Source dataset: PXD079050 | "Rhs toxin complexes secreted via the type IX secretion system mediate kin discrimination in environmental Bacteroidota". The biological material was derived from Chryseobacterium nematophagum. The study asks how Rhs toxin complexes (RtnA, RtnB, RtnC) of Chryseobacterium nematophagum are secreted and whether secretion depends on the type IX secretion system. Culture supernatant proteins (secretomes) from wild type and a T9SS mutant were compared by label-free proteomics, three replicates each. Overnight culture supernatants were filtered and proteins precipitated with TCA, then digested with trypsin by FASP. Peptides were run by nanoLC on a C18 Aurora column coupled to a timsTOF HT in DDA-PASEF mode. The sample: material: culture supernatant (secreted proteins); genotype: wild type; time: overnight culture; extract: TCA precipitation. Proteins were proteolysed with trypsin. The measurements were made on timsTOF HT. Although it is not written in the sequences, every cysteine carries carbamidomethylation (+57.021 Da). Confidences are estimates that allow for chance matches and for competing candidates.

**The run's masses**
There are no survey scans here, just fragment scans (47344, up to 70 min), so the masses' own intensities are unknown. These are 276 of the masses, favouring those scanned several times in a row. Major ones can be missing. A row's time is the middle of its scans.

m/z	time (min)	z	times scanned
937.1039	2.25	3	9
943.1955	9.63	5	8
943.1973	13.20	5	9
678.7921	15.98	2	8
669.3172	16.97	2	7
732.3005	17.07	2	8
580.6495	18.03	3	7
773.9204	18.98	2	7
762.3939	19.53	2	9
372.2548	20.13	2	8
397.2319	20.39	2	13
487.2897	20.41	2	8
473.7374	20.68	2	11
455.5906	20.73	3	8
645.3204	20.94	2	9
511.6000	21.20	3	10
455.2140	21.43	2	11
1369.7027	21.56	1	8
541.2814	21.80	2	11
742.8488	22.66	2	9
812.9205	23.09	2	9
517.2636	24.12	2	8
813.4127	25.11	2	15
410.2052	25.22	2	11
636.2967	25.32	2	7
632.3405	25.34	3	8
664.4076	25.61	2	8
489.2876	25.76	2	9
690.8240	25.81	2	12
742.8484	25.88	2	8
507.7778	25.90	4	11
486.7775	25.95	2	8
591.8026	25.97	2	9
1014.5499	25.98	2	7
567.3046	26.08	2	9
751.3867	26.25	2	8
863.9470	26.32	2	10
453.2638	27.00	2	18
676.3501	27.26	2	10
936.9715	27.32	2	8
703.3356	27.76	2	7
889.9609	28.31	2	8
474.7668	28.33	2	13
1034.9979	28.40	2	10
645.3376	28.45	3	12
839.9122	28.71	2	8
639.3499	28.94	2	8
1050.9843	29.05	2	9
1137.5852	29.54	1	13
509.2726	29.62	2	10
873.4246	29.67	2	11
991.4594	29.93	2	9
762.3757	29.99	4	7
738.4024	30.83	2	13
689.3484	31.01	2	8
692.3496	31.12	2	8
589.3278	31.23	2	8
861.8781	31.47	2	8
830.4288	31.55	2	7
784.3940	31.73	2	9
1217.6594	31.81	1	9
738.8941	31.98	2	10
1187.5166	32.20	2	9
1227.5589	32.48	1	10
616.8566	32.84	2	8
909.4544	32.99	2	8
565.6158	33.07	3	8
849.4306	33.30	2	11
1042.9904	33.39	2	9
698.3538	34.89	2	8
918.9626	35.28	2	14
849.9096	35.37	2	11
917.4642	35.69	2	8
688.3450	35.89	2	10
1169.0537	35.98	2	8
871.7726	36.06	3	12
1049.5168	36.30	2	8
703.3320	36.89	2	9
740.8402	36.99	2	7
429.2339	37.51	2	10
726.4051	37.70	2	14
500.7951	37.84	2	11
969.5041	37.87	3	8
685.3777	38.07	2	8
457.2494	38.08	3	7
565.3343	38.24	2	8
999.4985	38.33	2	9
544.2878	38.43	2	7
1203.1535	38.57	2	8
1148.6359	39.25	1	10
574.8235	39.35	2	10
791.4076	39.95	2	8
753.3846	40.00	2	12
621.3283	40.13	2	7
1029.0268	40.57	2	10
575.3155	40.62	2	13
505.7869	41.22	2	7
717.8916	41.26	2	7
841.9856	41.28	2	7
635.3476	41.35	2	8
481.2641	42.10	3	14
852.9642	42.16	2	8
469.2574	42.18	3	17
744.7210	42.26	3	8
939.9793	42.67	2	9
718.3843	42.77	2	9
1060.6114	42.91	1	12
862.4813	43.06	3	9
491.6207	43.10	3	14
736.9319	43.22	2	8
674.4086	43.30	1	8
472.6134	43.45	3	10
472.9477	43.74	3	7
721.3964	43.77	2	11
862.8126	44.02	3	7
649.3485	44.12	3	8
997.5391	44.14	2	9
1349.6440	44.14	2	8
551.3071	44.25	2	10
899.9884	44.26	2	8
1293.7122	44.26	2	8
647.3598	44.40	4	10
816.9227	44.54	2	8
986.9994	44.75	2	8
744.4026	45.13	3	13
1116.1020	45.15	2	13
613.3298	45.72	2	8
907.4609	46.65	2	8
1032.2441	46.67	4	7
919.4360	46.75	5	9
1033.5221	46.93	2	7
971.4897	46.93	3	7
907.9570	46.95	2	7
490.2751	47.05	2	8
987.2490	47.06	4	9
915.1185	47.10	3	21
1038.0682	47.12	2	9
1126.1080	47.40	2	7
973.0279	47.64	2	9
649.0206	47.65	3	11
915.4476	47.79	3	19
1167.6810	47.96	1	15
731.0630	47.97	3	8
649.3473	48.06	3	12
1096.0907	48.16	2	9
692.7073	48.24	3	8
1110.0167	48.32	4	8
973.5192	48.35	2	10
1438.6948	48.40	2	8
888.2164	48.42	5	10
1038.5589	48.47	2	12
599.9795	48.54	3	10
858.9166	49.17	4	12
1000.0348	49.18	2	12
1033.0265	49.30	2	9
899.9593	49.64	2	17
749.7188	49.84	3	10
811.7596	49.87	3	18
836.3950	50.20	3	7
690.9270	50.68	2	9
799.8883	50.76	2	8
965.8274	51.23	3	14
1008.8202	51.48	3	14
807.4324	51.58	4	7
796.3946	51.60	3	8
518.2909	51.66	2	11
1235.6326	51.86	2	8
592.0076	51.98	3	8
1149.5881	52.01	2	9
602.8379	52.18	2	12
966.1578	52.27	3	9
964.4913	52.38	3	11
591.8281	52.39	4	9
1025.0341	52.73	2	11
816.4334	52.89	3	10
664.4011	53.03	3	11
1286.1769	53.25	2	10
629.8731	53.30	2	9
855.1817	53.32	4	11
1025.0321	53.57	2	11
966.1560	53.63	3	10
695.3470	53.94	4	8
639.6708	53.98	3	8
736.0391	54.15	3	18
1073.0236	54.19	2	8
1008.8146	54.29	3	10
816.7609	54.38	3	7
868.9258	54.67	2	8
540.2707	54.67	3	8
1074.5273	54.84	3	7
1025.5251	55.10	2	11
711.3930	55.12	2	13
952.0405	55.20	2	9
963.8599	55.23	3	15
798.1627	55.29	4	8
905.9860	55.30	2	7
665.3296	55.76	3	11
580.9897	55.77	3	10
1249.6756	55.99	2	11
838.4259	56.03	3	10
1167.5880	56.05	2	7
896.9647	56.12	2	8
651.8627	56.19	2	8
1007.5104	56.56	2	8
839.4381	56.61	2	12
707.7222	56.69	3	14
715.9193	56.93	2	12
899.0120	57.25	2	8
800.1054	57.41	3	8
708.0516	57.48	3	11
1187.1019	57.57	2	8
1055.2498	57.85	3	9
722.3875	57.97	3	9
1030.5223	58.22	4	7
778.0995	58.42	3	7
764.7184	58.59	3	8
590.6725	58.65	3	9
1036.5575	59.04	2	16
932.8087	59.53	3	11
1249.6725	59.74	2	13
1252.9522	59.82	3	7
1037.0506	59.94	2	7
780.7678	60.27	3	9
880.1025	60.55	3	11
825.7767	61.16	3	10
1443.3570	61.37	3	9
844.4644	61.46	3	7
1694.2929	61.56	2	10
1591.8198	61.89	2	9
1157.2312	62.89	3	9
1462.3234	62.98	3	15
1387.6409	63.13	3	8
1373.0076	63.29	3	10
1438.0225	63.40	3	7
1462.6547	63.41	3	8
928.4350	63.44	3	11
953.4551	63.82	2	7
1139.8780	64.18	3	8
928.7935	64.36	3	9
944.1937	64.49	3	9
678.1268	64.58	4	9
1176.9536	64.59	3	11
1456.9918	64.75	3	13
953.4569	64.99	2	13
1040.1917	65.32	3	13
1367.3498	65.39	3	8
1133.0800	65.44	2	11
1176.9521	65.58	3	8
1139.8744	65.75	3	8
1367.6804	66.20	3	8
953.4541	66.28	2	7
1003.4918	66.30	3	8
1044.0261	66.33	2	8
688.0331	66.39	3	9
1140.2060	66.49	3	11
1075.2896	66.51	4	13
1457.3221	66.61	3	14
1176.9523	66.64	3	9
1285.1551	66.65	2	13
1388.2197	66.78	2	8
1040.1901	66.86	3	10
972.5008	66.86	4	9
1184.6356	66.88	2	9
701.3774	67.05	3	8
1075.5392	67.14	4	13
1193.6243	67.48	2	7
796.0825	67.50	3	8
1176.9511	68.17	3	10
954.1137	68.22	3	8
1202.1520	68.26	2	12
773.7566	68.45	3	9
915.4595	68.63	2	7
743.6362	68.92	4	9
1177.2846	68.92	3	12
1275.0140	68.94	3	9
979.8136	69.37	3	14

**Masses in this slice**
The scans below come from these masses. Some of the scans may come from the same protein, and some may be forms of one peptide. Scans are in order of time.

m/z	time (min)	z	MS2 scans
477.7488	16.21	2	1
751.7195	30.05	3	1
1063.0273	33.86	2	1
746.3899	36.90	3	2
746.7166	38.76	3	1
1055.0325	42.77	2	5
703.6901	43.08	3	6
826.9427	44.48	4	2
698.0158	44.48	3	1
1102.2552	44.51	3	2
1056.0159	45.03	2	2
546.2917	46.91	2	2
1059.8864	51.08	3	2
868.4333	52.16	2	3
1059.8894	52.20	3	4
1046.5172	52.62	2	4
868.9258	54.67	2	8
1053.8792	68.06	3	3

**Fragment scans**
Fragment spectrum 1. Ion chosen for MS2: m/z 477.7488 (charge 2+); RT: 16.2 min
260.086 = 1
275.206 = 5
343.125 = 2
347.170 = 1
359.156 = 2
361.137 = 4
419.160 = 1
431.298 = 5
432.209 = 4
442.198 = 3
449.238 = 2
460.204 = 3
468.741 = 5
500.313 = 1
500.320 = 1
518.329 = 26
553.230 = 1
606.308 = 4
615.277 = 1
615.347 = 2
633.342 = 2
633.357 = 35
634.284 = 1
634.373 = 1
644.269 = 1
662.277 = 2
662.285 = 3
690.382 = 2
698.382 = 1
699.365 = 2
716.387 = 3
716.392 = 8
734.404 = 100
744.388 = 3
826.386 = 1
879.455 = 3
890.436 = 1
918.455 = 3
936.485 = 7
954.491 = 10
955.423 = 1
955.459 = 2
Candidates, best first:
- GYTDSGVKK [0.99]
Protein: Uncharacterized protein (D1632_15940, A0A3M7LA08)
Peak identities: y2 = 275.206; y4 = 431.298; y5 = 518.329; y6 = 633.357; y7 = 734.404; y8^2 = 449.238; y5-18 = 500.320; y6-18 = 615.347; y7-18 = 716.392; y8-18 = 879.455; b4-18 = 419.160; b7-18 = 662.277; parent-18^2 = 468.741; parent = 954.491; internal DSG = 260.086; internal DSGV = 359.156; internal TDSG = 361.137

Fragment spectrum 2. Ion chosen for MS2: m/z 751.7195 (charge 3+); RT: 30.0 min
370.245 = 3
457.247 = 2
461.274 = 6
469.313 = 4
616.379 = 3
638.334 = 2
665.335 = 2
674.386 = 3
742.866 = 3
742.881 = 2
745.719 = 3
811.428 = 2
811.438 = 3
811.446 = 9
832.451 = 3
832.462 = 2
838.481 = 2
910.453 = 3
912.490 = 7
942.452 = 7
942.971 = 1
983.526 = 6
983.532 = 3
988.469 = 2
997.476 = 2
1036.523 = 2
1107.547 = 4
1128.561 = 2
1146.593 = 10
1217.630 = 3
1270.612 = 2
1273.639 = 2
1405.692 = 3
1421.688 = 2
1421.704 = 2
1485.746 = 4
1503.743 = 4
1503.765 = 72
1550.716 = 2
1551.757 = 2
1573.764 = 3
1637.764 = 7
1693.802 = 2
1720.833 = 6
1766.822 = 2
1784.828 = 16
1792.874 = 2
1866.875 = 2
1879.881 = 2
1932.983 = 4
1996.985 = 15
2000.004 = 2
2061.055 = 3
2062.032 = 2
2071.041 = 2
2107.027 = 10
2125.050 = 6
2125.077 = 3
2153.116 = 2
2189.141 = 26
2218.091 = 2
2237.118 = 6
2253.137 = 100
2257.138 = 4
Candidates, best first:
- KQLVFSEM[+15.9949]GAYATHNVSNIK [0.99]
Protein: Uncharacterized protein (D1632_15940, A0A3M7LA08)
Peak identities: y4 = 461.274; y6 = 674.386; y7 = 811.446; y8 = 912.490; y9 = 983.526; y10 = 1146.593; y11 = 1217.630; y13 = 1421.688; y14 = 1550.716; y15 = 1637.764; y16 = 1784.828; y17^2 = 942.452; y18 = 1996.985; y19 = 2125.050; b3 = 370.245; b4 = 469.313; b5 = 616.379; b7 = 832.451; b9 = 1036.523; b10 = 1107.547; b11 = 1270.612; b15 = 1693.802; b16 = 1792.874; b17 = 1879.881; b18^2 = 997.476; b19 = 2107.027; y15-64 = 1573.764; y16-64 = 1720.833; y16-18 = 1766.822; y17-17 = 1866.875; y17-64^2 = 910.453; y18-64 = 1932.983; b18-18^2 = 988.469; parent-18^3 = 745.719; parent = 2253.137

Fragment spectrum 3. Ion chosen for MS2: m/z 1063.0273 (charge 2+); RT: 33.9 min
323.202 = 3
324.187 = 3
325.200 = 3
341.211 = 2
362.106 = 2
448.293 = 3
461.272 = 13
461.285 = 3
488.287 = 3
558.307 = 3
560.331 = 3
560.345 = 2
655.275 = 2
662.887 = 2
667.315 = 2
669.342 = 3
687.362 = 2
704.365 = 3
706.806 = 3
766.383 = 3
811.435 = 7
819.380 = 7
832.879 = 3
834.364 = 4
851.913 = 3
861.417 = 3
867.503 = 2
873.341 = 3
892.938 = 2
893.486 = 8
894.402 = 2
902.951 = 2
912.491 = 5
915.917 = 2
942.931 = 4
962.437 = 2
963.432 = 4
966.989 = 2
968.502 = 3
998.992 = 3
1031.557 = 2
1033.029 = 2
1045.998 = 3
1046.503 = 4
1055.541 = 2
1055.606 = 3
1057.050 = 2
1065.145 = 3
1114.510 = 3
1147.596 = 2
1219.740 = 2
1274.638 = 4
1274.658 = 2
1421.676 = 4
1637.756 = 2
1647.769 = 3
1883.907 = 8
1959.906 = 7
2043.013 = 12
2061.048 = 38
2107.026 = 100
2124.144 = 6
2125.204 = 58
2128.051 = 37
Against scan 2, the neutral mass is about 128.10 Da lighter. The peaks in common include scan 2's y4, y7, y8, y13 and y15. Moved by the same mass: scan 2's b5 to 488.287 (b4 here), b7 to 704.365 (b6 here).
Candidates, best first:
- QLVFSEM[+15.9949]GAYATHNVSNIK [0.99]
Protein: Uncharacterized protein (D1632_15940, A0A3M7LA08)
Peak identities: y4 = 461.272; y5 = 560.345; y7 = 811.435; y8 = 912.491; y12 = 1274.658; y13 = 1421.676; y15 = 1637.756; y15^2 = 819.380; y17 = 1883.907; y18^2 = 998.992; b4 = 488.287; b6 = 704.365; b15^2 = 832.879; y18-64^2 = 966.989; b3-18 = 323.202; b3-17 = 324.187; b7-17 = 834.364; b9-17 = 962.437; b15-17 = 1647.769

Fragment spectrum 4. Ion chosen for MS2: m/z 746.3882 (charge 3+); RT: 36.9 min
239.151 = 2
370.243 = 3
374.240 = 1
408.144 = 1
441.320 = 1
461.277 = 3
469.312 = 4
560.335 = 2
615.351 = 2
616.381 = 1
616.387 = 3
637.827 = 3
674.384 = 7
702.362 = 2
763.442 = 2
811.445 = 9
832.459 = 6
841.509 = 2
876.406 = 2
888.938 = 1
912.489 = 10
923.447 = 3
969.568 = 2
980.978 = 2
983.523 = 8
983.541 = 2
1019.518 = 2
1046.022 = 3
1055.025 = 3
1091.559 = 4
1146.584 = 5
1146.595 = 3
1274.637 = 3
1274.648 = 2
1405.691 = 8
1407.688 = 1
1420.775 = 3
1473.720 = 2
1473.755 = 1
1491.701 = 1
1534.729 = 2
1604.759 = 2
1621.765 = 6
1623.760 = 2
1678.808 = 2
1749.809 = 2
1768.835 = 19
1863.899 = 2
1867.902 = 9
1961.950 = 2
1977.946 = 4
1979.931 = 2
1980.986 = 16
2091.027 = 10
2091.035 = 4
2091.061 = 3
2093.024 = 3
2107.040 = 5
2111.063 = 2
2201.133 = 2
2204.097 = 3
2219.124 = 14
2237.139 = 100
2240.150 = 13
Against scan 2, this peptide measures about 15.99 Da lighter. The peaks in common include scan 2's b5, b7, y4, y6, y7, y8, y9 and y10. Shifted by that mass: scan 2's b10 to 1091.559, b17 to 1863.899, b19 to 2091.035, y13 to 1405.691, y14 to 1534.729.
Candidates, best first:
- KQLVFSEMGAYATHNVSNIK [0.99]
Protein: Uncharacterized protein (D1632_15940, A0A3M7LA08)
Peak identities: y3 = 374.240; y4 = 461.277; y5 = 560.335; y6 = 674.384; y7 = 811.445; y8 = 912.489; y9 = 983.523; y10 = 1146.595; y12 = 1274.648; y12^2 = 637.827; y13 = 1405.691; y14 = 1534.729; y15 = 1621.765; y16 = 1768.835; y17 = 1867.902; y18 = 1980.986; y19^2 = 1055.025; b3 = 370.243; b4 = 469.312; b5 = 616.381; b7 = 832.459; b10 = 1091.559; b16^2 = 888.938; b17 = 1863.899; b18 = 1977.946; b19 = 2091.035; b19^2 = 1046.022; y16-17^2 = 876.406; b2-18 = 239.151; b17-18^2 = 923.447; a4 = 441.320; parent = 2237.139

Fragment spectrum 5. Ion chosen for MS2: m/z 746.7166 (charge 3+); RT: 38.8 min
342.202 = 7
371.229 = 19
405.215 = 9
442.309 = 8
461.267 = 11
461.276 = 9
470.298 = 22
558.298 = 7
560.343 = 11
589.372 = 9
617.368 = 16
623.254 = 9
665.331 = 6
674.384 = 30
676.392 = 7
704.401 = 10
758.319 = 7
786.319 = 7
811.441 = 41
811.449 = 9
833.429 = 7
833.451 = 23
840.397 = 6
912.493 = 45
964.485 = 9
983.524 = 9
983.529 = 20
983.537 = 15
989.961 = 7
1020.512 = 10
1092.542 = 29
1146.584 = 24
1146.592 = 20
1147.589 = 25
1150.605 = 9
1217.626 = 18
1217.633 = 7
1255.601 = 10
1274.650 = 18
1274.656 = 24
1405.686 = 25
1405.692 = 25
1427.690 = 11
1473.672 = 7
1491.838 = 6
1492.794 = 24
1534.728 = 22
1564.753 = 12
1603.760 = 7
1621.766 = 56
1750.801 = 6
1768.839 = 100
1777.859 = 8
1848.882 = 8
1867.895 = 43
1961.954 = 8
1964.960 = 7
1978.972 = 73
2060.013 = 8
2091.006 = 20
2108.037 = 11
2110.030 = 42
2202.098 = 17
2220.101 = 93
Against scan 4, the neutral mass is about 0.99 Da heavier. Recurring here: scan 4's y9, y10, y12, y13, y14, y15, y16 and y17. Shifted by that mass: that scan's b3 to 371.229, b4 to 470.298, b5 to 617.368, b7 to 833.451, b10 to 1092.542.
Candidates, best first:
- KQ[+0.9840]LVFSEMGAYATHNVSNIK [0.98]
Protein: Uncharacterized protein (D1632_15940, A0A3M7LA08)
Peak identities: y4 = 461.276; y5 = 560.343; y6 = 674.384; y7 = 811.441; y8 = 912.493; y9 = 983.529; y10 = 1146.592; y11 = 1217.626; y12 = 1274.650; y13 = 1405.692; y14 = 1534.728; y15 = 1621.766; y16 = 1768.839; y17 = 1867.895; y19 = 2110.030; b3 = 371.229; b4 = 470.298; b5 = 617.368; b6 = 704.401; b7 = 833.451; b8 = 964.485; b10 = 1092.542; b11 = 1255.601; b13 = 1427.690; b14 = 1564.753; b16 = 1777.859; b18^2 = 989.961; y15-18 = 1603.760; y16-18 = 1750.801; a5 = 589.372; internal Q[+0.9840]LV = 342.202; y10 13C = 1147.589

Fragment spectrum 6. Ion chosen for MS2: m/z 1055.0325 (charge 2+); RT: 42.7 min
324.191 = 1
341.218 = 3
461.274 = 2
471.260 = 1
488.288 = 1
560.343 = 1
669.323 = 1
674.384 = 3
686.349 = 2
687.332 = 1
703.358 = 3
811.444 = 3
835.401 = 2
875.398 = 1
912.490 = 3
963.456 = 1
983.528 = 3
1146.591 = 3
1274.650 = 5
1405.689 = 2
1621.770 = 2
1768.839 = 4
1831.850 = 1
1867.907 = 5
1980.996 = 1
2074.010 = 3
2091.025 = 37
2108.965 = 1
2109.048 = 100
Compared with scan 3, this peptide measures about 15.99 Da lighter. Recurring here: that scan's b4, y4, y5, y7, y8 and y12. Shifted by that mass: scan 3's y13 to 1405.689, y15 to 1621.770, y17 to 1867.907.
Candidates, best first:
- QLVFSEMGAYATHNVSNIK [0.99]
Protein: Uncharacterized protein (D1632_15940, A0A3M7LA08)
Peak identities: y4 = 461.274; y5 = 560.343; y6 = 674.384; y7 = 811.444; y8 = 912.490; y9 = 983.528; y10 = 1146.591; y12 = 1274.650; y13 = 1405.689; y13^2 = 703.358; y15 = 1621.770; y16 = 1768.839; y17 = 1867.907; y18 = 1980.996; b3 = 341.218; b4 = 488.288; b7 = 835.401; b9 = 963.456; b3-17 = 324.191; b4-17 = 471.260; b6-18 = 686.349; b6-17 = 687.332; b8-17 = 875.398; b17-18 = 1831.850; parent = 2109.048

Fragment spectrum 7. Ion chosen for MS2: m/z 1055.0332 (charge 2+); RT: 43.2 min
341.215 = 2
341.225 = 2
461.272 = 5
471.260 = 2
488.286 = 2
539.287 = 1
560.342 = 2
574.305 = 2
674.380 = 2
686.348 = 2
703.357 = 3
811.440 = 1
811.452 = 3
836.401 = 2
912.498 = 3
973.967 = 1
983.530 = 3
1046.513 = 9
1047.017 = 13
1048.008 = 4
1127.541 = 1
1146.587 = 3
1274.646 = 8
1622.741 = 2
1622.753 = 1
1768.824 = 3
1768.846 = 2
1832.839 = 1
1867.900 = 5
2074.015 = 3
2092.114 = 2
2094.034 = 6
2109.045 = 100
The same precursor as scan 6 and at about the same time. Recurring here: scan 6's y7, y8, y9, y10, y12, y13^2, y16 and y17.
Candidates, best first:
- QLVFSEMGAYATHNVSNIK [0.99]
Protein: Uncharacterized protein (D1632_15940, A0A3M7LA08)
Peak identities: y4 = 461.272; y5 = 560.342; y6 = 674.380; y7 = 811.440; y8 = 912.498; y9 = 983.530; y10 = 1146.587; y12 = 1274.646; y13^2 = 703.357; y16 = 1768.824; y17 = 1867.900; b3 = 341.215; b4 = 488.286; b4-17 = 471.260; b6-18 = 686.348; b17-17 = 1832.839; parent-17^2 = 1046.513; parent = 2109.045; parent-17^2 13C = 1047.017

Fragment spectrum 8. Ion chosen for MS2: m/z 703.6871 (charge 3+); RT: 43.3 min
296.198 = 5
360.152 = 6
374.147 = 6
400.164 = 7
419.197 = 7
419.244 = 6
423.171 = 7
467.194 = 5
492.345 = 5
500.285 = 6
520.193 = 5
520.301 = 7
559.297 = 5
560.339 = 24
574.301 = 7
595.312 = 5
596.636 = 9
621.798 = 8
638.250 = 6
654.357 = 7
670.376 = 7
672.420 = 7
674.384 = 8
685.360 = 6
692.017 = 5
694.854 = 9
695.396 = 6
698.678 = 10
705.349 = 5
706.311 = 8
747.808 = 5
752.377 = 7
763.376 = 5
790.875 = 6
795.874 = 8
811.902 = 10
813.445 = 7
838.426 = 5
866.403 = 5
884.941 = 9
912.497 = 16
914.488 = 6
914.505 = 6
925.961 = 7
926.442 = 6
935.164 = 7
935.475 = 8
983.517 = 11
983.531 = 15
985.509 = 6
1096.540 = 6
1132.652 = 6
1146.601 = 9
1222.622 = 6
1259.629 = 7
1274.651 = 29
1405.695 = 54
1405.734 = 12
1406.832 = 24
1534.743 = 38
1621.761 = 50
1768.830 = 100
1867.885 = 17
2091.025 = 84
Same neutral mass as scan 6, at another charge. The peaks in common include that scan's y8, y9, y10, y12, y13, y15, y16 and y17.
Candidates, best first:
- QLVFSEMGAYATHNVSNIK [0.99]
Protein: Uncharacterized protein (D1632_15940, A0A3M7LA08)
Peak identities: y5 = 560.339; y6 = 674.384; y8 = 912.497; y9 = 983.531; y10 = 1146.601; y12 = 1274.651; y13 = 1405.695; y14 = 1534.743; y15 = 1621.761; y16 = 1768.830; y17 = 1867.885; internal MGAY = 423.171

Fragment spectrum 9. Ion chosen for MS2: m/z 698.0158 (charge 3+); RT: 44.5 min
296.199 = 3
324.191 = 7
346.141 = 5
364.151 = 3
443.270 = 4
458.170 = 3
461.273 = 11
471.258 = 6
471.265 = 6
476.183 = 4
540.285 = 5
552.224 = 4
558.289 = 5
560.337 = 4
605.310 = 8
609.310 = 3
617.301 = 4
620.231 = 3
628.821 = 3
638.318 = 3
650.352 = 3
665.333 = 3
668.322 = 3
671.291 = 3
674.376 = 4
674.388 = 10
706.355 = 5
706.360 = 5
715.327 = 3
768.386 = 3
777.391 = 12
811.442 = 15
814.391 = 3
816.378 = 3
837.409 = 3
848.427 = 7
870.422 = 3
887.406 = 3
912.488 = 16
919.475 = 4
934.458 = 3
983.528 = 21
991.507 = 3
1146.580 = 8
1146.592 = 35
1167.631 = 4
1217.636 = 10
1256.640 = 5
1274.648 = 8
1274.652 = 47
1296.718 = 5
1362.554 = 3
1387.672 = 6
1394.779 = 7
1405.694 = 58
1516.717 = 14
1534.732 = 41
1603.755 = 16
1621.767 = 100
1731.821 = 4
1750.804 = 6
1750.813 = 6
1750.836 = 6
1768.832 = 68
Compared with scan 8, the neutral mass is about 17.01 Da lighter. Shared peaks include that scan's y8, y9, y10, y12, y13, y14, y15 and y16.
Candidates, best first:
- [-17.0265]-QLVFSEMGAYATHNVSNIK [0.99]
Protein: Uncharacterized protein (D1632_15940, A0A3M7LA08)
Peak identities: y4 = 461.273; y5 = 560.337; y6 = 674.388; y7 = 811.442; y8 = 912.488; y9 = 983.528; y10 = 1146.592; y11 = 1217.636; y11^2 = 609.310; y12 = 1274.648; y13 = 1405.694; y14 = 1534.732; y15 = 1621.767; y16 = 1768.832; y17^2 = 934.458; b3 = 324.191; b4 = 471.258; b5 = 558.289; b15^2 = 816.378; y4-18 = 443.270; y12-18 = 1256.640; y12-18^2 = 628.821; y13-18 = 1387.672; y14-18 = 1516.717; y15-18 = 1603.755; y16-18 = 1750.813; b5-18 = 540.285; a3 = 296.199; internal FSE-18 = 346.141; internal FSE = 364.151

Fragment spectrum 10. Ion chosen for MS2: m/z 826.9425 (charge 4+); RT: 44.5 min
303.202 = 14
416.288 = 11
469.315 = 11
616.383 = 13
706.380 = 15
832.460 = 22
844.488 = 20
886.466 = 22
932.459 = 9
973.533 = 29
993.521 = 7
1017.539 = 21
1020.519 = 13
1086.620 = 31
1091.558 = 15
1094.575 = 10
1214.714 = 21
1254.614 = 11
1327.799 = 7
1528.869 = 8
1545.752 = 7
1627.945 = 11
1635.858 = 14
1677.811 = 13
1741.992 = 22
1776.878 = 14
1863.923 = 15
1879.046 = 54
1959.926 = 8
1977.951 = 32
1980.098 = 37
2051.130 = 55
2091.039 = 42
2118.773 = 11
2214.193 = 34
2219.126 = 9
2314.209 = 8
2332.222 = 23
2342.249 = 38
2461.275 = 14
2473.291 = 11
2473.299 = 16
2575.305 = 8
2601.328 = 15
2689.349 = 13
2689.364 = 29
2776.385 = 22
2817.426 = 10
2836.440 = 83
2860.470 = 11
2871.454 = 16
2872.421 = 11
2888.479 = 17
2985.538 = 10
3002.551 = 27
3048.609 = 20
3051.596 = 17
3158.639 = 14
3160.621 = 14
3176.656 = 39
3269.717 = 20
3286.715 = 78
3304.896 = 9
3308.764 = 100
Relative to scan 4, the neutral mass is about 1067.60 Da heavier. Recurring here: that scan's b4, b5, b7, b10, b17, b18 and b19. Shifted by that mass: scan 4's y4 to 1528.869 (y14 here), y5 to 1627.945 (y15 here), y6 to 1741.992 (y16 here), y7 to 1879.046 (y17 here), y8 to 1980.098 (y18 here).
Candidates, best first:
- KQLVFSEMGAYATHNVSNIKLENNSIIVGK [0.99]
Protein: Uncharacterized protein (D1632_15940, A0A3M7LA08)
Peak identities: y3 = 303.202; y4 = 416.288; y8 = 844.488; y9 = 973.533; y10 = 1086.620; y11 = 1214.714; y12 = 1327.799; y14 = 1528.869; y15 = 1627.945; y16 = 1741.992; y17 = 1879.046; y18 = 1980.098; y19 = 2051.130; y20 = 2214.193; y22 = 2342.249; y23 = 2473.291; y25 = 2689.364; y26 = 2836.440; y28 = 3048.609; y29 = 3176.656; b4 = 469.315; b5 = 616.383; b7 = 832.460; b9 = 1020.519; b10 = 1091.558; b11 = 1254.614; b15 = 1677.811; b16 = 1776.878; b17 = 1863.923; b17^2 = 932.459; b18 = 1977.951; b19 = 2091.039; b20 = 2219.126; b21 = 2332.222; b22 = 2461.275; b23 = 2575.305; b24 = 2689.349; b25 = 2776.385; b27 = 3002.551; b29 = 3158.639; b14-18 = 1545.752; b21-18 = 2314.209; b26-18 = 2871.454; b26-17 = 2872.421; b27-17 = 2985.538

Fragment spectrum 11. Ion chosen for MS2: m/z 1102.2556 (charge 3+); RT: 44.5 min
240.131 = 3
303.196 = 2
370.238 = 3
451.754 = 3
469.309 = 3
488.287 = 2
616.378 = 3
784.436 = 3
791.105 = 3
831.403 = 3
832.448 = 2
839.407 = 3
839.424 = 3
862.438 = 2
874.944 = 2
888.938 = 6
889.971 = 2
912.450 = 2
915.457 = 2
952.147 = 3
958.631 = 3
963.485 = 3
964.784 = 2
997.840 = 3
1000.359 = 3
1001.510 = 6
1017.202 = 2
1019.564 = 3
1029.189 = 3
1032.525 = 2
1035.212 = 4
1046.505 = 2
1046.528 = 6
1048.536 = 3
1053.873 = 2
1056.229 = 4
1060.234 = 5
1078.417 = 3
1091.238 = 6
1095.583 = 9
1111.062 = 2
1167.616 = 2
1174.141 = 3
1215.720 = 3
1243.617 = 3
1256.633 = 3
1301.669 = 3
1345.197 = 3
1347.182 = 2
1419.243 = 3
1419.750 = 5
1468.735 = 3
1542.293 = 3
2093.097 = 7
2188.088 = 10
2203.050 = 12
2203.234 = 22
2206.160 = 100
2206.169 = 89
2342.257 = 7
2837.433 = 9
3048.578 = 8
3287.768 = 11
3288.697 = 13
Same neutral mass as scan 10, in a different charge state and at about the same time. Shared peaks include that scan's b4, b5, b7, y22 and y28.
Candidates, best first:
- KQLVFSEMGAYATHNVSNIKLENNSIIVGK [0.90]
Protein: Uncharacterized protein (D1632_15940, A0A3M7LA08)
Peak identities: y22 = 2342.257; y24^2 = 1301.669; y28 = 3048.578; b3 = 370.238; b4 = 469.309; b5 = 616.378; b7 = 832.448; b8 = 963.485; b15^2 = 839.407; b16^2 = 888.938; b24^2 = 1345.197; b2-17 = 240.131; b28-18^2 = 1542.293

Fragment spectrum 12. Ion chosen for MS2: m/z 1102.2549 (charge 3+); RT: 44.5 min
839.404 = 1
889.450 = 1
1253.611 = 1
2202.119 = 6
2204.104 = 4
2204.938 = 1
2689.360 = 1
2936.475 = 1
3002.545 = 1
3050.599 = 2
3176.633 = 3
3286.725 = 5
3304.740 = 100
Same neutral mass as scan 10, in a different charge state and at about the same time. Recurring here: scan 10's b24, b27 and y29.
Candidates, best first:
- KQLVFSEMGAYATHNVSNIKLENNSIIVGK [0.60]
- something unlisted [0.40]
Protein: Uncharacterized protein (D1632_15940, A0A3M7LA08), if the peptide is right
Peak identities: y29 = 3176.633; b15^2 = 839.404; b24 = 2689.360; b27 = 3002.545; b20-17 = 2202.119; parent = 3304.740

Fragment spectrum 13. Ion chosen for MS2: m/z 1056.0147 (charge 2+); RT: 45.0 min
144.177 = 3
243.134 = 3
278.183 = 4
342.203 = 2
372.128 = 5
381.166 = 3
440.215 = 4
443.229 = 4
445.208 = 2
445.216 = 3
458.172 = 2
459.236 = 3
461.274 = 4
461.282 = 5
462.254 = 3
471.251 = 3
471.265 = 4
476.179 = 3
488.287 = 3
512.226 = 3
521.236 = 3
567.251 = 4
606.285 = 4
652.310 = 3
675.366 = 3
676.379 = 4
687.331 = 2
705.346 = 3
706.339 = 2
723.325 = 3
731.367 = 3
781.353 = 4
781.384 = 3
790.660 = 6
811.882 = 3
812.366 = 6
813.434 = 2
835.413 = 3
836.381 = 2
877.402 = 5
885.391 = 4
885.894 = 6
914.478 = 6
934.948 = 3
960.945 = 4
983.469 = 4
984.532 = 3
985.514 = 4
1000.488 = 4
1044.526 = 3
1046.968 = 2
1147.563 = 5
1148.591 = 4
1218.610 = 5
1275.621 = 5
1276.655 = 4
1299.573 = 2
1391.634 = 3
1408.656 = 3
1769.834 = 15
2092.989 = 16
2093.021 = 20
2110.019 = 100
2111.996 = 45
Candidates, best first:
- Q[+0.9840]LVFSEMGAYATHN[+0.9840]VSNIK [0.65]
- Q[+0.9840]LVFSEMGAYATHNVSN[+0.9840]IK [0.30]
The peaks do not settle the modification site.
Protein: Uncharacterized protein (D1632_15940, A0A3M7LA08)
Peak identities for the first candidate: y4 = 461.274; y6 = 675.366; y10 = 1147.563; y11 = 1218.610; y12 = 1275.621; y15^2 = 811.882; y16 = 1769.834; y17^2 = 934.948; b2 = 243.134; b3 = 342.203; b6 = 705.346; b7 = 836.381; b12 = 1299.573; b4-18 = 471.265; b6-18 = 687.331

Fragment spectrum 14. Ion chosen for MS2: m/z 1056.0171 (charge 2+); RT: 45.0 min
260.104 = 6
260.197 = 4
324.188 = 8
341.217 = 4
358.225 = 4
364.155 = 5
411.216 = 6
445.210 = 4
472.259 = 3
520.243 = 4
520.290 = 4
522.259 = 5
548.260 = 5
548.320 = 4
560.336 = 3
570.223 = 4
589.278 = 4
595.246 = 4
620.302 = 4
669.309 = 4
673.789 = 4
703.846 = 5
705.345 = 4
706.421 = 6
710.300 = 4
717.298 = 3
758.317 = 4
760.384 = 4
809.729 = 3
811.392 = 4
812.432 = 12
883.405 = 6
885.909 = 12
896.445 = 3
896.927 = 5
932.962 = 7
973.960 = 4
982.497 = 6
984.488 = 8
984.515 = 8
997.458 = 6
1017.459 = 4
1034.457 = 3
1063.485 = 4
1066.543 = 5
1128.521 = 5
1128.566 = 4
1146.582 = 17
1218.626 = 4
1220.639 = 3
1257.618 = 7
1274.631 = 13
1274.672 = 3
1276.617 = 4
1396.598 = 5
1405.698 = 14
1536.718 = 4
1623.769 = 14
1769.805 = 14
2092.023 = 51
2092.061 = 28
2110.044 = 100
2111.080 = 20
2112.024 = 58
Candidates, best first:
- Q[+0.9840]LVFSEMGAYATHNVSNIK isolated at M+1 [0.20]
- QLVFSEMGAYATHN[+0.9840]VSNIK isolated at M+1 [0.20]
- Q[+0.9840]LVFSEMGAYATHN[+0.9840]VSNIK [0.15]
- something unlisted [0.45]
Either deamidation, or the instrument picked a heavier isotope.
Protein: Uncharacterized protein (D1632_15940, A0A3M7LA08), if the peptide is right
Peak identities for the first candidate: y2 = 260.197; y5 = 560.336; y10 = 1146.582; y12 = 1274.631; y13 = 1405.698; y15^2 = 811.392; b6 = 705.345; y10-18 = 1128.566; y12-17 = 1257.618; y18-17^2 = 982.497; b3-18 = 324.188; b18-17^2 = 973.960

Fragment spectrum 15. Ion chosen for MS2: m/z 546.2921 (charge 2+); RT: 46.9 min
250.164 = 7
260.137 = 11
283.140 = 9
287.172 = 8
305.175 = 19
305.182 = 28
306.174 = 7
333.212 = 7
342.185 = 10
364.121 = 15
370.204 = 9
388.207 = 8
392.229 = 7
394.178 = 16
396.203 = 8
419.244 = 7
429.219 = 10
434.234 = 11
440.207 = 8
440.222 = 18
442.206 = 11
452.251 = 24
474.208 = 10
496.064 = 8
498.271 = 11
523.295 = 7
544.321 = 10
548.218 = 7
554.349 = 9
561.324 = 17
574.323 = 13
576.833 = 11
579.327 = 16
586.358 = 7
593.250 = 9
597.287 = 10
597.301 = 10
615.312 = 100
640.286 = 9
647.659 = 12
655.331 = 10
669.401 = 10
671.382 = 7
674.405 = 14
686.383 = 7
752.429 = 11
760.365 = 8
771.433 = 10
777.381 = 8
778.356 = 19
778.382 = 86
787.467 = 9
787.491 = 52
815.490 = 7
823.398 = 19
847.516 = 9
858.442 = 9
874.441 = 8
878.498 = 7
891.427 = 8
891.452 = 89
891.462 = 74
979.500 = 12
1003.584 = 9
Candidates, best first:
- SILYYFTGK [0.99]
Protein: Uncharacterized protein (D1632_15940, A0A3M7LA08)
Peak identities: y3 = 305.182; y4 = 452.251; y5 = 615.312; y6 = 778.382; y7 = 891.462; y3-18 = 287.172; y5-18 = 597.301; y6-18 = 760.365; y7-17 = 874.441

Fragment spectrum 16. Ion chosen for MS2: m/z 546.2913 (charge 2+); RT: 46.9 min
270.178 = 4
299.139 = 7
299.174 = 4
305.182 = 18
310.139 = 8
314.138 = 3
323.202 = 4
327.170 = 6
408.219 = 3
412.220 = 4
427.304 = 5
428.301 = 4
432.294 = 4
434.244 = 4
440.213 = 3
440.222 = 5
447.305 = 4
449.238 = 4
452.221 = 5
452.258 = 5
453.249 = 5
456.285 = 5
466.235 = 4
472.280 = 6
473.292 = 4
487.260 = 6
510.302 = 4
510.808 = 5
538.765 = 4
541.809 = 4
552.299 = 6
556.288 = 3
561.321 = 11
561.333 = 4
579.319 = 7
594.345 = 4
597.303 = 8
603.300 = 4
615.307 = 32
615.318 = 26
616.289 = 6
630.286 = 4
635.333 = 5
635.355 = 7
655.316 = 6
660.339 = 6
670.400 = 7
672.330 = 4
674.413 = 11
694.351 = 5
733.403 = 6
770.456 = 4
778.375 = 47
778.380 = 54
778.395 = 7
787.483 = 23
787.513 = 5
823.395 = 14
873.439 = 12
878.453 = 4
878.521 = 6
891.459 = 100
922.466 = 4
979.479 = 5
Same precursor as scan 15 and at about the same time. The peaks in common include scan 15's y3, y4, y5, y6 and y7.
Candidates, best first:
- SILYYFTGK [0.99]
Protein: Uncharacterized protein (D1632_15940, A0A3M7LA08)
Peak identities: y3 = 305.182; y4 = 452.258; y5 = 615.318; y6 = 778.375; y7 = 891.459; y4-18 = 434.244; y5-18 = 597.303; y7-18 = 873.439

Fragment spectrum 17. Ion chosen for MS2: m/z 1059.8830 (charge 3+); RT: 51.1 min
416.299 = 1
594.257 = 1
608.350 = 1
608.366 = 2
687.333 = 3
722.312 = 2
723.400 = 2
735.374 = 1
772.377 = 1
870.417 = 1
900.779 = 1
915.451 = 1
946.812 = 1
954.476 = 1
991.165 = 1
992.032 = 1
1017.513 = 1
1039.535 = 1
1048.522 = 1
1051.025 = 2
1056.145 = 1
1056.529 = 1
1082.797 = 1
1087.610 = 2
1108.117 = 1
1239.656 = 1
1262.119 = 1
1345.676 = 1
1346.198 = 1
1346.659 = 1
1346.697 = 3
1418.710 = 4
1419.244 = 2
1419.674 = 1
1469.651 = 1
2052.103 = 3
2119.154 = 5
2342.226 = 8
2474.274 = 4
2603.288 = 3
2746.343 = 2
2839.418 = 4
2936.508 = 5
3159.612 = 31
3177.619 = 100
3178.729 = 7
Candidates, best first:
- QLVFSEMGAYATHNVSNIKLENN[+0.9840]SIIVGK [0.40]
- QLVFSEMGAYATHNVSNIKLEN[+0.9840]NSIIVGK [0.35]
- something unlisted [0.25]
The peaks do not settle the modification site.
Protein: Uncharacterized protein (D1632_15940, A0A3M7LA08), if the peptide is right
Peak identities for the first candidate: y10 = 1087.610; y11^2 = 608.350; y19 = 2052.103; y23 = 2474.274; y24 = 2603.288; y25^2 = 1345.676; y27 = 2936.508; b6-17 = 687.333; parent = 3177.619

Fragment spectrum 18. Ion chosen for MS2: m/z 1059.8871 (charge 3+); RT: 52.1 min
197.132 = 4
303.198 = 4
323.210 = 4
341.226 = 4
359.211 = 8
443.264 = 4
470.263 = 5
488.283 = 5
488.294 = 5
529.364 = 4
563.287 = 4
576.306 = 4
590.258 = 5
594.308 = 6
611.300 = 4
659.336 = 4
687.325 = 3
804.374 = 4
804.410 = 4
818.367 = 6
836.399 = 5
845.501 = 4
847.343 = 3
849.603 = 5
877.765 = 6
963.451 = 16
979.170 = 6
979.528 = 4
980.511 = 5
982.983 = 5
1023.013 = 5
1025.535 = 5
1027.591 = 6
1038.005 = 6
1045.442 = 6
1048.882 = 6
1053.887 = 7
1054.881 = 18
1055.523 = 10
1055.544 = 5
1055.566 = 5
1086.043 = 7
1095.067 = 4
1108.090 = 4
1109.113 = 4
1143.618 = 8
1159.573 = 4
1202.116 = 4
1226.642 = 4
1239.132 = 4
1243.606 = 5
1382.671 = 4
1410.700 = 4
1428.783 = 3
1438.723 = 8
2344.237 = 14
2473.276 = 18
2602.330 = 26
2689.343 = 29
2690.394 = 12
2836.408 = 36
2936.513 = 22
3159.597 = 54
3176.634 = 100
Candidates, best first:
- QLVFSEMGAYATHNVSNIKLENNSIIVGK isolated at M+1 [0.15]
- QLVFSEMGAYATHN[+0.9840]VSNIKLENNSIIVGK [0.15]
- QLVFSEMGAYATHNVSN[+0.9840]IKLENNSIIVGK [0.10]
- QLVFSEMGAYATHNVSNIKLEN[+0.9840]NSIIVGK [0.10]
- something unlisted [0.50]
Protein: Uncharacterized protein (D1632_15940, A0A3M7LA08), if the peptide is right
Peak identities for the first candidate: y3 = 303.198; y5 = 529.364; y23 = 2473.276; y24 = 2602.330; y25 = 2689.343; y26 = 2836.408; b4 = 488.283; b9 = 963.451; b3-18 = 323.210; b4-18 = 470.263; b6-17 = 687.325; b7-17 = 818.367; parent-17^3 = 1053.887; parent = 3176.634

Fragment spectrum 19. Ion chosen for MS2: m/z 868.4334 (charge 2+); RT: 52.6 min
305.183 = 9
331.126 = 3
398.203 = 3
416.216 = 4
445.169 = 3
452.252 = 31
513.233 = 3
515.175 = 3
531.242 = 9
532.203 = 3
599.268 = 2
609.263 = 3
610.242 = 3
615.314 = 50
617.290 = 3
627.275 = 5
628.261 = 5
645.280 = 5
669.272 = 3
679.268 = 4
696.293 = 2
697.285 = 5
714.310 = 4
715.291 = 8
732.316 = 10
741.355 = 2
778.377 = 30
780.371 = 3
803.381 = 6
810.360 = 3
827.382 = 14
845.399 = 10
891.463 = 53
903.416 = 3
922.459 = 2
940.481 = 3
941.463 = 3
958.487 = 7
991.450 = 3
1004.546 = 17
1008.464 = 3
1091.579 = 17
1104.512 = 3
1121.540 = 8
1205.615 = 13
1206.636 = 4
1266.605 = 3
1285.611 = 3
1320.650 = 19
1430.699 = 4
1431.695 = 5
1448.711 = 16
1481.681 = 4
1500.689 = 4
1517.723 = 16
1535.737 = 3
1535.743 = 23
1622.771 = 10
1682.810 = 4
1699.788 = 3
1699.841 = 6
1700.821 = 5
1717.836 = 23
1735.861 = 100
Compared with scan 15, this peptide measures about 644.28 Da heavier. Shared peaks include that scan's y3, y4, y5, y6 and y7.
Candidates, best first:
- LSSQDNSILYYFTGK [0.99]
Protein: Uncharacterized protein (D1632_15940, A0A3M7LA08)
Peak identities: y3 = 305.183; y4 = 452.252; y5 = 615.314; y6 = 778.377; y7 = 891.463; y8 = 1004.546; y9 = 1091.579; y10 = 1205.615; y11 = 1320.650; y12 = 1448.711; y13 = 1535.737; y14 = 1622.771; b4 = 416.216; b5 = 531.242; b6 = 645.280; b7 = 732.316; b8 = 845.399; b9 = 958.487; b10 = 1121.540; b12 = 1431.695; y12-18 = 1430.699; y13-18 = 1517.723; y14-17^2 = 803.381; b4-18 = 398.203; b5-18 = 513.233; b6-18 = 627.275; b6-17 = 628.261; b7-18 = 714.310; b7-17 = 715.291; b8-18 = 827.382; b9-18 = 940.481; b9-17 = 941.463; b10-17 = 1104.512; b11-18 = 1266.605; a6 = 617.290; parent = 1735.861; internal SQD = 331.126; internal SQDN = 445.169

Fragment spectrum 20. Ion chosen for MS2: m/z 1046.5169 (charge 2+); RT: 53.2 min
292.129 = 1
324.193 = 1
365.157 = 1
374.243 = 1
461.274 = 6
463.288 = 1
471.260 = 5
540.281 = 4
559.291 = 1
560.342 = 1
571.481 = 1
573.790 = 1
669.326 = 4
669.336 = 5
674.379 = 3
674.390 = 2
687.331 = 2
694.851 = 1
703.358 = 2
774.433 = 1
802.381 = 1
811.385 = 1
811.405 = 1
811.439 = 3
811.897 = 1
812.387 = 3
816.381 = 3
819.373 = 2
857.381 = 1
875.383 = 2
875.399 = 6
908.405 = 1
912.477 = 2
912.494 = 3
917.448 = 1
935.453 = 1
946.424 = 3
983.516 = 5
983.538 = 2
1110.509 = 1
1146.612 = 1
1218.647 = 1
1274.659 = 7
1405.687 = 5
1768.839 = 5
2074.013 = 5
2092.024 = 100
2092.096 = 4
Same neutral mass as scan 9, in a different charge state, but 9 min later. The peaks in common include that scan's y6, y7, y8, y9, y10, y12, y13 and y16.
Candidates, best first:
- [-17.0265]-QLVFSEMGAYATHNVSNIK [0.99]
Protein: Uncharacterized protein (D1632_15940, A0A3M7LA08)
Peak identities: y3 = 374.243; y4 = 461.274; y5 = 560.342; y6 = 674.379; y7 = 811.439; y8 = 912.494; y9 = 983.516; y10 = 1146.612; y10^2 = 573.790; y12 = 1274.659; y13 = 1405.687; y13^2 = 703.358; y15^2 = 811.385; y16 = 1768.839; b3 = 324.193; b4 = 471.260; b6 = 687.331; b8 = 875.399; b9 = 946.424; b15^2 = 816.381; y15-18^2 = 802.381; b5-18 = 540.281; b6-18 = 669.326; b8-18 = 857.381; b17-17^2 = 908.405; parent = 2092.024; internal GAY = 292.129

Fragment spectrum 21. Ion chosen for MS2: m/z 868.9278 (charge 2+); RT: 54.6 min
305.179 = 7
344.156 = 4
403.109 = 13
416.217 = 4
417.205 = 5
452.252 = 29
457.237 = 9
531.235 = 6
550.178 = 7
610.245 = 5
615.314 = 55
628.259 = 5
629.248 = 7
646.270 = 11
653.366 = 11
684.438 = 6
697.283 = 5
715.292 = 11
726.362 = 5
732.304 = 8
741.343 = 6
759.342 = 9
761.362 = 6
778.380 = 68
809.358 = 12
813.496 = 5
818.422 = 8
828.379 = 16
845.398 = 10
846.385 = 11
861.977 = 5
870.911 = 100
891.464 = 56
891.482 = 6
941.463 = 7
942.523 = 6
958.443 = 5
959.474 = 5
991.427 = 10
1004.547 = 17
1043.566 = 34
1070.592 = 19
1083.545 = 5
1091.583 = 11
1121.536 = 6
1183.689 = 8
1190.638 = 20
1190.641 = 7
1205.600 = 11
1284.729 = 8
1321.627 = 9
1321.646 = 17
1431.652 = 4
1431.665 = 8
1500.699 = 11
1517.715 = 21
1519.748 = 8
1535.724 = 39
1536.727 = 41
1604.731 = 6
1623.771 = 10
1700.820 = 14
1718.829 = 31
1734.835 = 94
Relative to scan 19, the neutral mass is about 0.99 Da heavier. Shared peaks include scan 19's b5, y3, y4, y5, y6, y7, y8 and y9. Shifted by that mass: scan 19's b6 to 646.270, b8 to 846.385, b9 to 959.474, y11 to 1321.627, y13 to 1536.727.
Candidates, best first:
- LSSQDN[+0.9840]SILYYFTGK [0.95]
Protein: Uncharacterized protein (D1632_15940, A0A3M7LA08)
Peak identities: y3 = 305.179; y4 = 452.252; y5 = 615.314; y6 = 778.380; y7 = 891.464; y8 = 1004.547; y9 = 1091.583; y11 = 1321.627; y13 = 1536.727; y14 = 1623.771; b4 = 416.217; b5 = 531.235; b6 = 646.270; b8 = 846.385; b9 = 959.474; y6-17 = 761.362; y12-18 = 1431.665; b6-18 = 628.259; b6-17 = 629.248; b7-18 = 715.292; b8-18 = 828.379; b9-18 = 941.463

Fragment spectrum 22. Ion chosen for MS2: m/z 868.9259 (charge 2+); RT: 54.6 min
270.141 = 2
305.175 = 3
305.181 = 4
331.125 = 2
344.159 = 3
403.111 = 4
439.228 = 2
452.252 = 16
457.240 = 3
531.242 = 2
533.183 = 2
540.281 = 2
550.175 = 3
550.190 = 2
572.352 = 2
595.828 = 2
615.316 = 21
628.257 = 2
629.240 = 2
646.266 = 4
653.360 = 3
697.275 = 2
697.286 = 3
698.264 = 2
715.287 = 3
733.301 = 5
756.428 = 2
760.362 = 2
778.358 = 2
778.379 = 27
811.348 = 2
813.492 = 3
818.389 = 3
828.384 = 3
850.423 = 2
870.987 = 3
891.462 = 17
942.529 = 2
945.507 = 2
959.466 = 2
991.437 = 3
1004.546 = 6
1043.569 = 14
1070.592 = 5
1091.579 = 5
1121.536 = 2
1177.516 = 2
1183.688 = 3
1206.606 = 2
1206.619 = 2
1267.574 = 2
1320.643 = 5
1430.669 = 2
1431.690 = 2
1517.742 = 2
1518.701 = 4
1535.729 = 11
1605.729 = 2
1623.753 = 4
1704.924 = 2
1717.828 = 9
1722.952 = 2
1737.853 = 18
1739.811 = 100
Same precursor as scan 21 and at about the same time. The peaks in common include scan 21's y3, y4, y5, y6, y7, y8, y9 and y14.
Candidates, best first:
- LSSQDN[+0.9840]SILYYFTGK [0.85]
- LSSQ[+0.9840]DNSILYYFTGK [0.10]
The peaks do not settle the modification site.
Protein: Uncharacterized protein (D1632_15940, A0A3M7LA08)
Peak identities for the first candidate: y3 = 305.181; y4 = 452.252; y5 = 615.316; y6 = 778.379; y7 = 891.462; y8 = 1004.546; y9 = 1091.579; y10 = 1206.606; y14 = 1623.753; b5 = 531.242; b6 = 646.266; b7 = 733.301; b9 = 959.466; y6-18 = 760.362; y12-18 = 1431.690; y13-18 = 1518.701; y14-18 = 1605.729; b6-18 = 628.257; b6-17 = 629.240; b7-18 = 715.287; b8-18 = 828.384; b11-18 = 1267.574; internal SQD = 331.125

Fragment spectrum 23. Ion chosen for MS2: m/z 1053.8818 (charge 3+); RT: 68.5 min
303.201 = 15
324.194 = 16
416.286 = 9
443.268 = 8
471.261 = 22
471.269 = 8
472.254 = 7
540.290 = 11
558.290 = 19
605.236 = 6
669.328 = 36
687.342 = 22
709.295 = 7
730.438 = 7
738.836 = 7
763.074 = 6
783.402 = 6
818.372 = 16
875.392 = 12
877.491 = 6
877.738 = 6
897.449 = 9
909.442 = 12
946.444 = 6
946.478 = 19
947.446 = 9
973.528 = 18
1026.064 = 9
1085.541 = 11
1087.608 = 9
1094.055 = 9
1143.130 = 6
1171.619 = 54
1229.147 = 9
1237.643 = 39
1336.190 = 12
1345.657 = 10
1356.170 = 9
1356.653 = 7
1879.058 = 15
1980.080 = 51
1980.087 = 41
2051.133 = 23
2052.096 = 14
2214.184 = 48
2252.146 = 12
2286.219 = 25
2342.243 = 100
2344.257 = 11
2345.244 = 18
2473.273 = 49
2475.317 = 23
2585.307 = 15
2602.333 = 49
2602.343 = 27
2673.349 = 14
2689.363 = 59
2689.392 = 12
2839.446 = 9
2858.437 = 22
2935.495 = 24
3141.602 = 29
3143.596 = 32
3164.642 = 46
Relative to scan 9, the neutral mass is about 1067.60 Da heavier. The peaks in common include that scan's b3, b4 and b5. Shifted by that mass, divided by the ion's charge: scan 9's y7 to 1879.058 (y17 here), y8 to 1980.087 (y18 here), y9 to 2051.133 (y19 here), y10 to 2214.184 (y20 here), y11^2 to 1143.130 (y21^2 here).
Candidates, best first:
- [-17.0265]-QLVFSEMGAYATHNVSNIKLENNSIIVGK [0.99]
Protein: Uncharacterized protein (D1632_15940, A0A3M7LA08)
Peak identities: y3 = 303.201; y4 = 416.286; y7 = 730.438; y9 = 973.528; y17 = 1879.058; y18 = 1980.087; y19 = 2051.133; y19^2 = 1026.064; y20 = 2214.184; y21^2 = 1143.130; y22 = 2342.243; y22^2 = 1171.619; y23 = 2473.273; y24 = 2602.333; y25 = 2689.363; y27 = 2935.495; b3 = 324.194; b4 = 471.261; b5 = 558.290; b6 = 687.342; b7 = 818.372; b8 = 875.392; b9 = 946.444; b20^2 = 1094.055; y24-17 = 2585.307; y25-18^2 = 1336.190; b5-18 = 540.290; b6-18 = 669.328; b20-17^2 = 1085.541; b26-18 = 2839.446; a4 = 443.268

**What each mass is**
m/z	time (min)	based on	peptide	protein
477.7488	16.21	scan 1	GYTDSGVKK	Uncharacterized protein (A0A3M7LA08)
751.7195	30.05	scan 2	KQLVFSEM[+15.9949]GAYATHNVSNIK	Uncharacterized protein (A0A3M7LA08)
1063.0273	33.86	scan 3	QLVFSEM[+15.9949]GAYATHNVSNIK	Uncharacterized protein (A0A3M7LA08)
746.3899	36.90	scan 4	KQLVFSEMGAYATHNVSNIK	Uncharacterized protein (A0A3M7LA08)
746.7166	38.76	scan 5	KQ[+0.9840]LVFSEMGAYATHNVSNIK	Uncharacterized protein (A0A3M7LA08)
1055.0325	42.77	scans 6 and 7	QLVFSEMGAYATHNVSNIK	Uncharacterized protein (A0A3M7LA08)
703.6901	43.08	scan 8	QLVFSEMGAYATHNVSNIK	Uncharacterized protein (A0A3M7LA08)
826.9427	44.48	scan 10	KQLVFSEMGAYATHNVSNIKLENNSIIVGK	Uncharacterized protein (A0A3M7LA08)
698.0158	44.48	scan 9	[-17.0265]-QLVFSEMGAYATHNVSNIK	Uncharacterized protein (A0A3M7LA08)
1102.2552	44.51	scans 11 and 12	KQLVFSEMGAYATHNVSNIKLENNSIIVGK	Uncharacterized protein (A0A3M7LA08)
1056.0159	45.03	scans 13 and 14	Q[+0.9840]LVFSEMGAYATHN[+0.9840]VSNIK (site uncertain)	Uncharacterized protein (A0A3M7LA08)
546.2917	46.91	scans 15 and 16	SILYYFTGK	Uncharacterized protein (A0A3M7LA08)
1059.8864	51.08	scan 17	QLVFSEMGAYATHNVSNIKLENN[+0.9840]SIIVGK (only a guess)	Uncharacterized protein (A0A3M7LA08), if the peptide is right
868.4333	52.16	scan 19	LSSQDNSILYYFTGK	Uncharacterized protein (A0A3M7LA08)
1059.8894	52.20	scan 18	QLVFSEMGAYATHNVSNIKLENNSIIVGK isolated at M+1 (only a guess)	Uncharacterized protein (A0A3M7LA08), if the peptide is right
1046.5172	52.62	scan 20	[-17.0265]-QLVFSEMGAYATHNVSNIK	Uncharacterized protein (A0A3M7LA08)
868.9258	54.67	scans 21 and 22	LSSQDN[+0.9840]SILYYFTGK	Uncharacterized protein (A0A3M7LA08)
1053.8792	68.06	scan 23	[-17.0265]-QLVFSEMGAYATHNVSNIKLENNSIIVGK	Uncharacterized protein (A0A3M7LA08)

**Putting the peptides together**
- Scans 1, 2, 3, 4, 5, 6, 7, 8, 9, 10, 11, 13, 15, 16, 19, 20, 21, 22 and 23: 7 peptides of Uncharacterized protein (D1632_15940, A0A3M7LA08). These scans cover residues 26-78 of its 161 residues. Scans 12, 14, 17 and 18 may belong here too.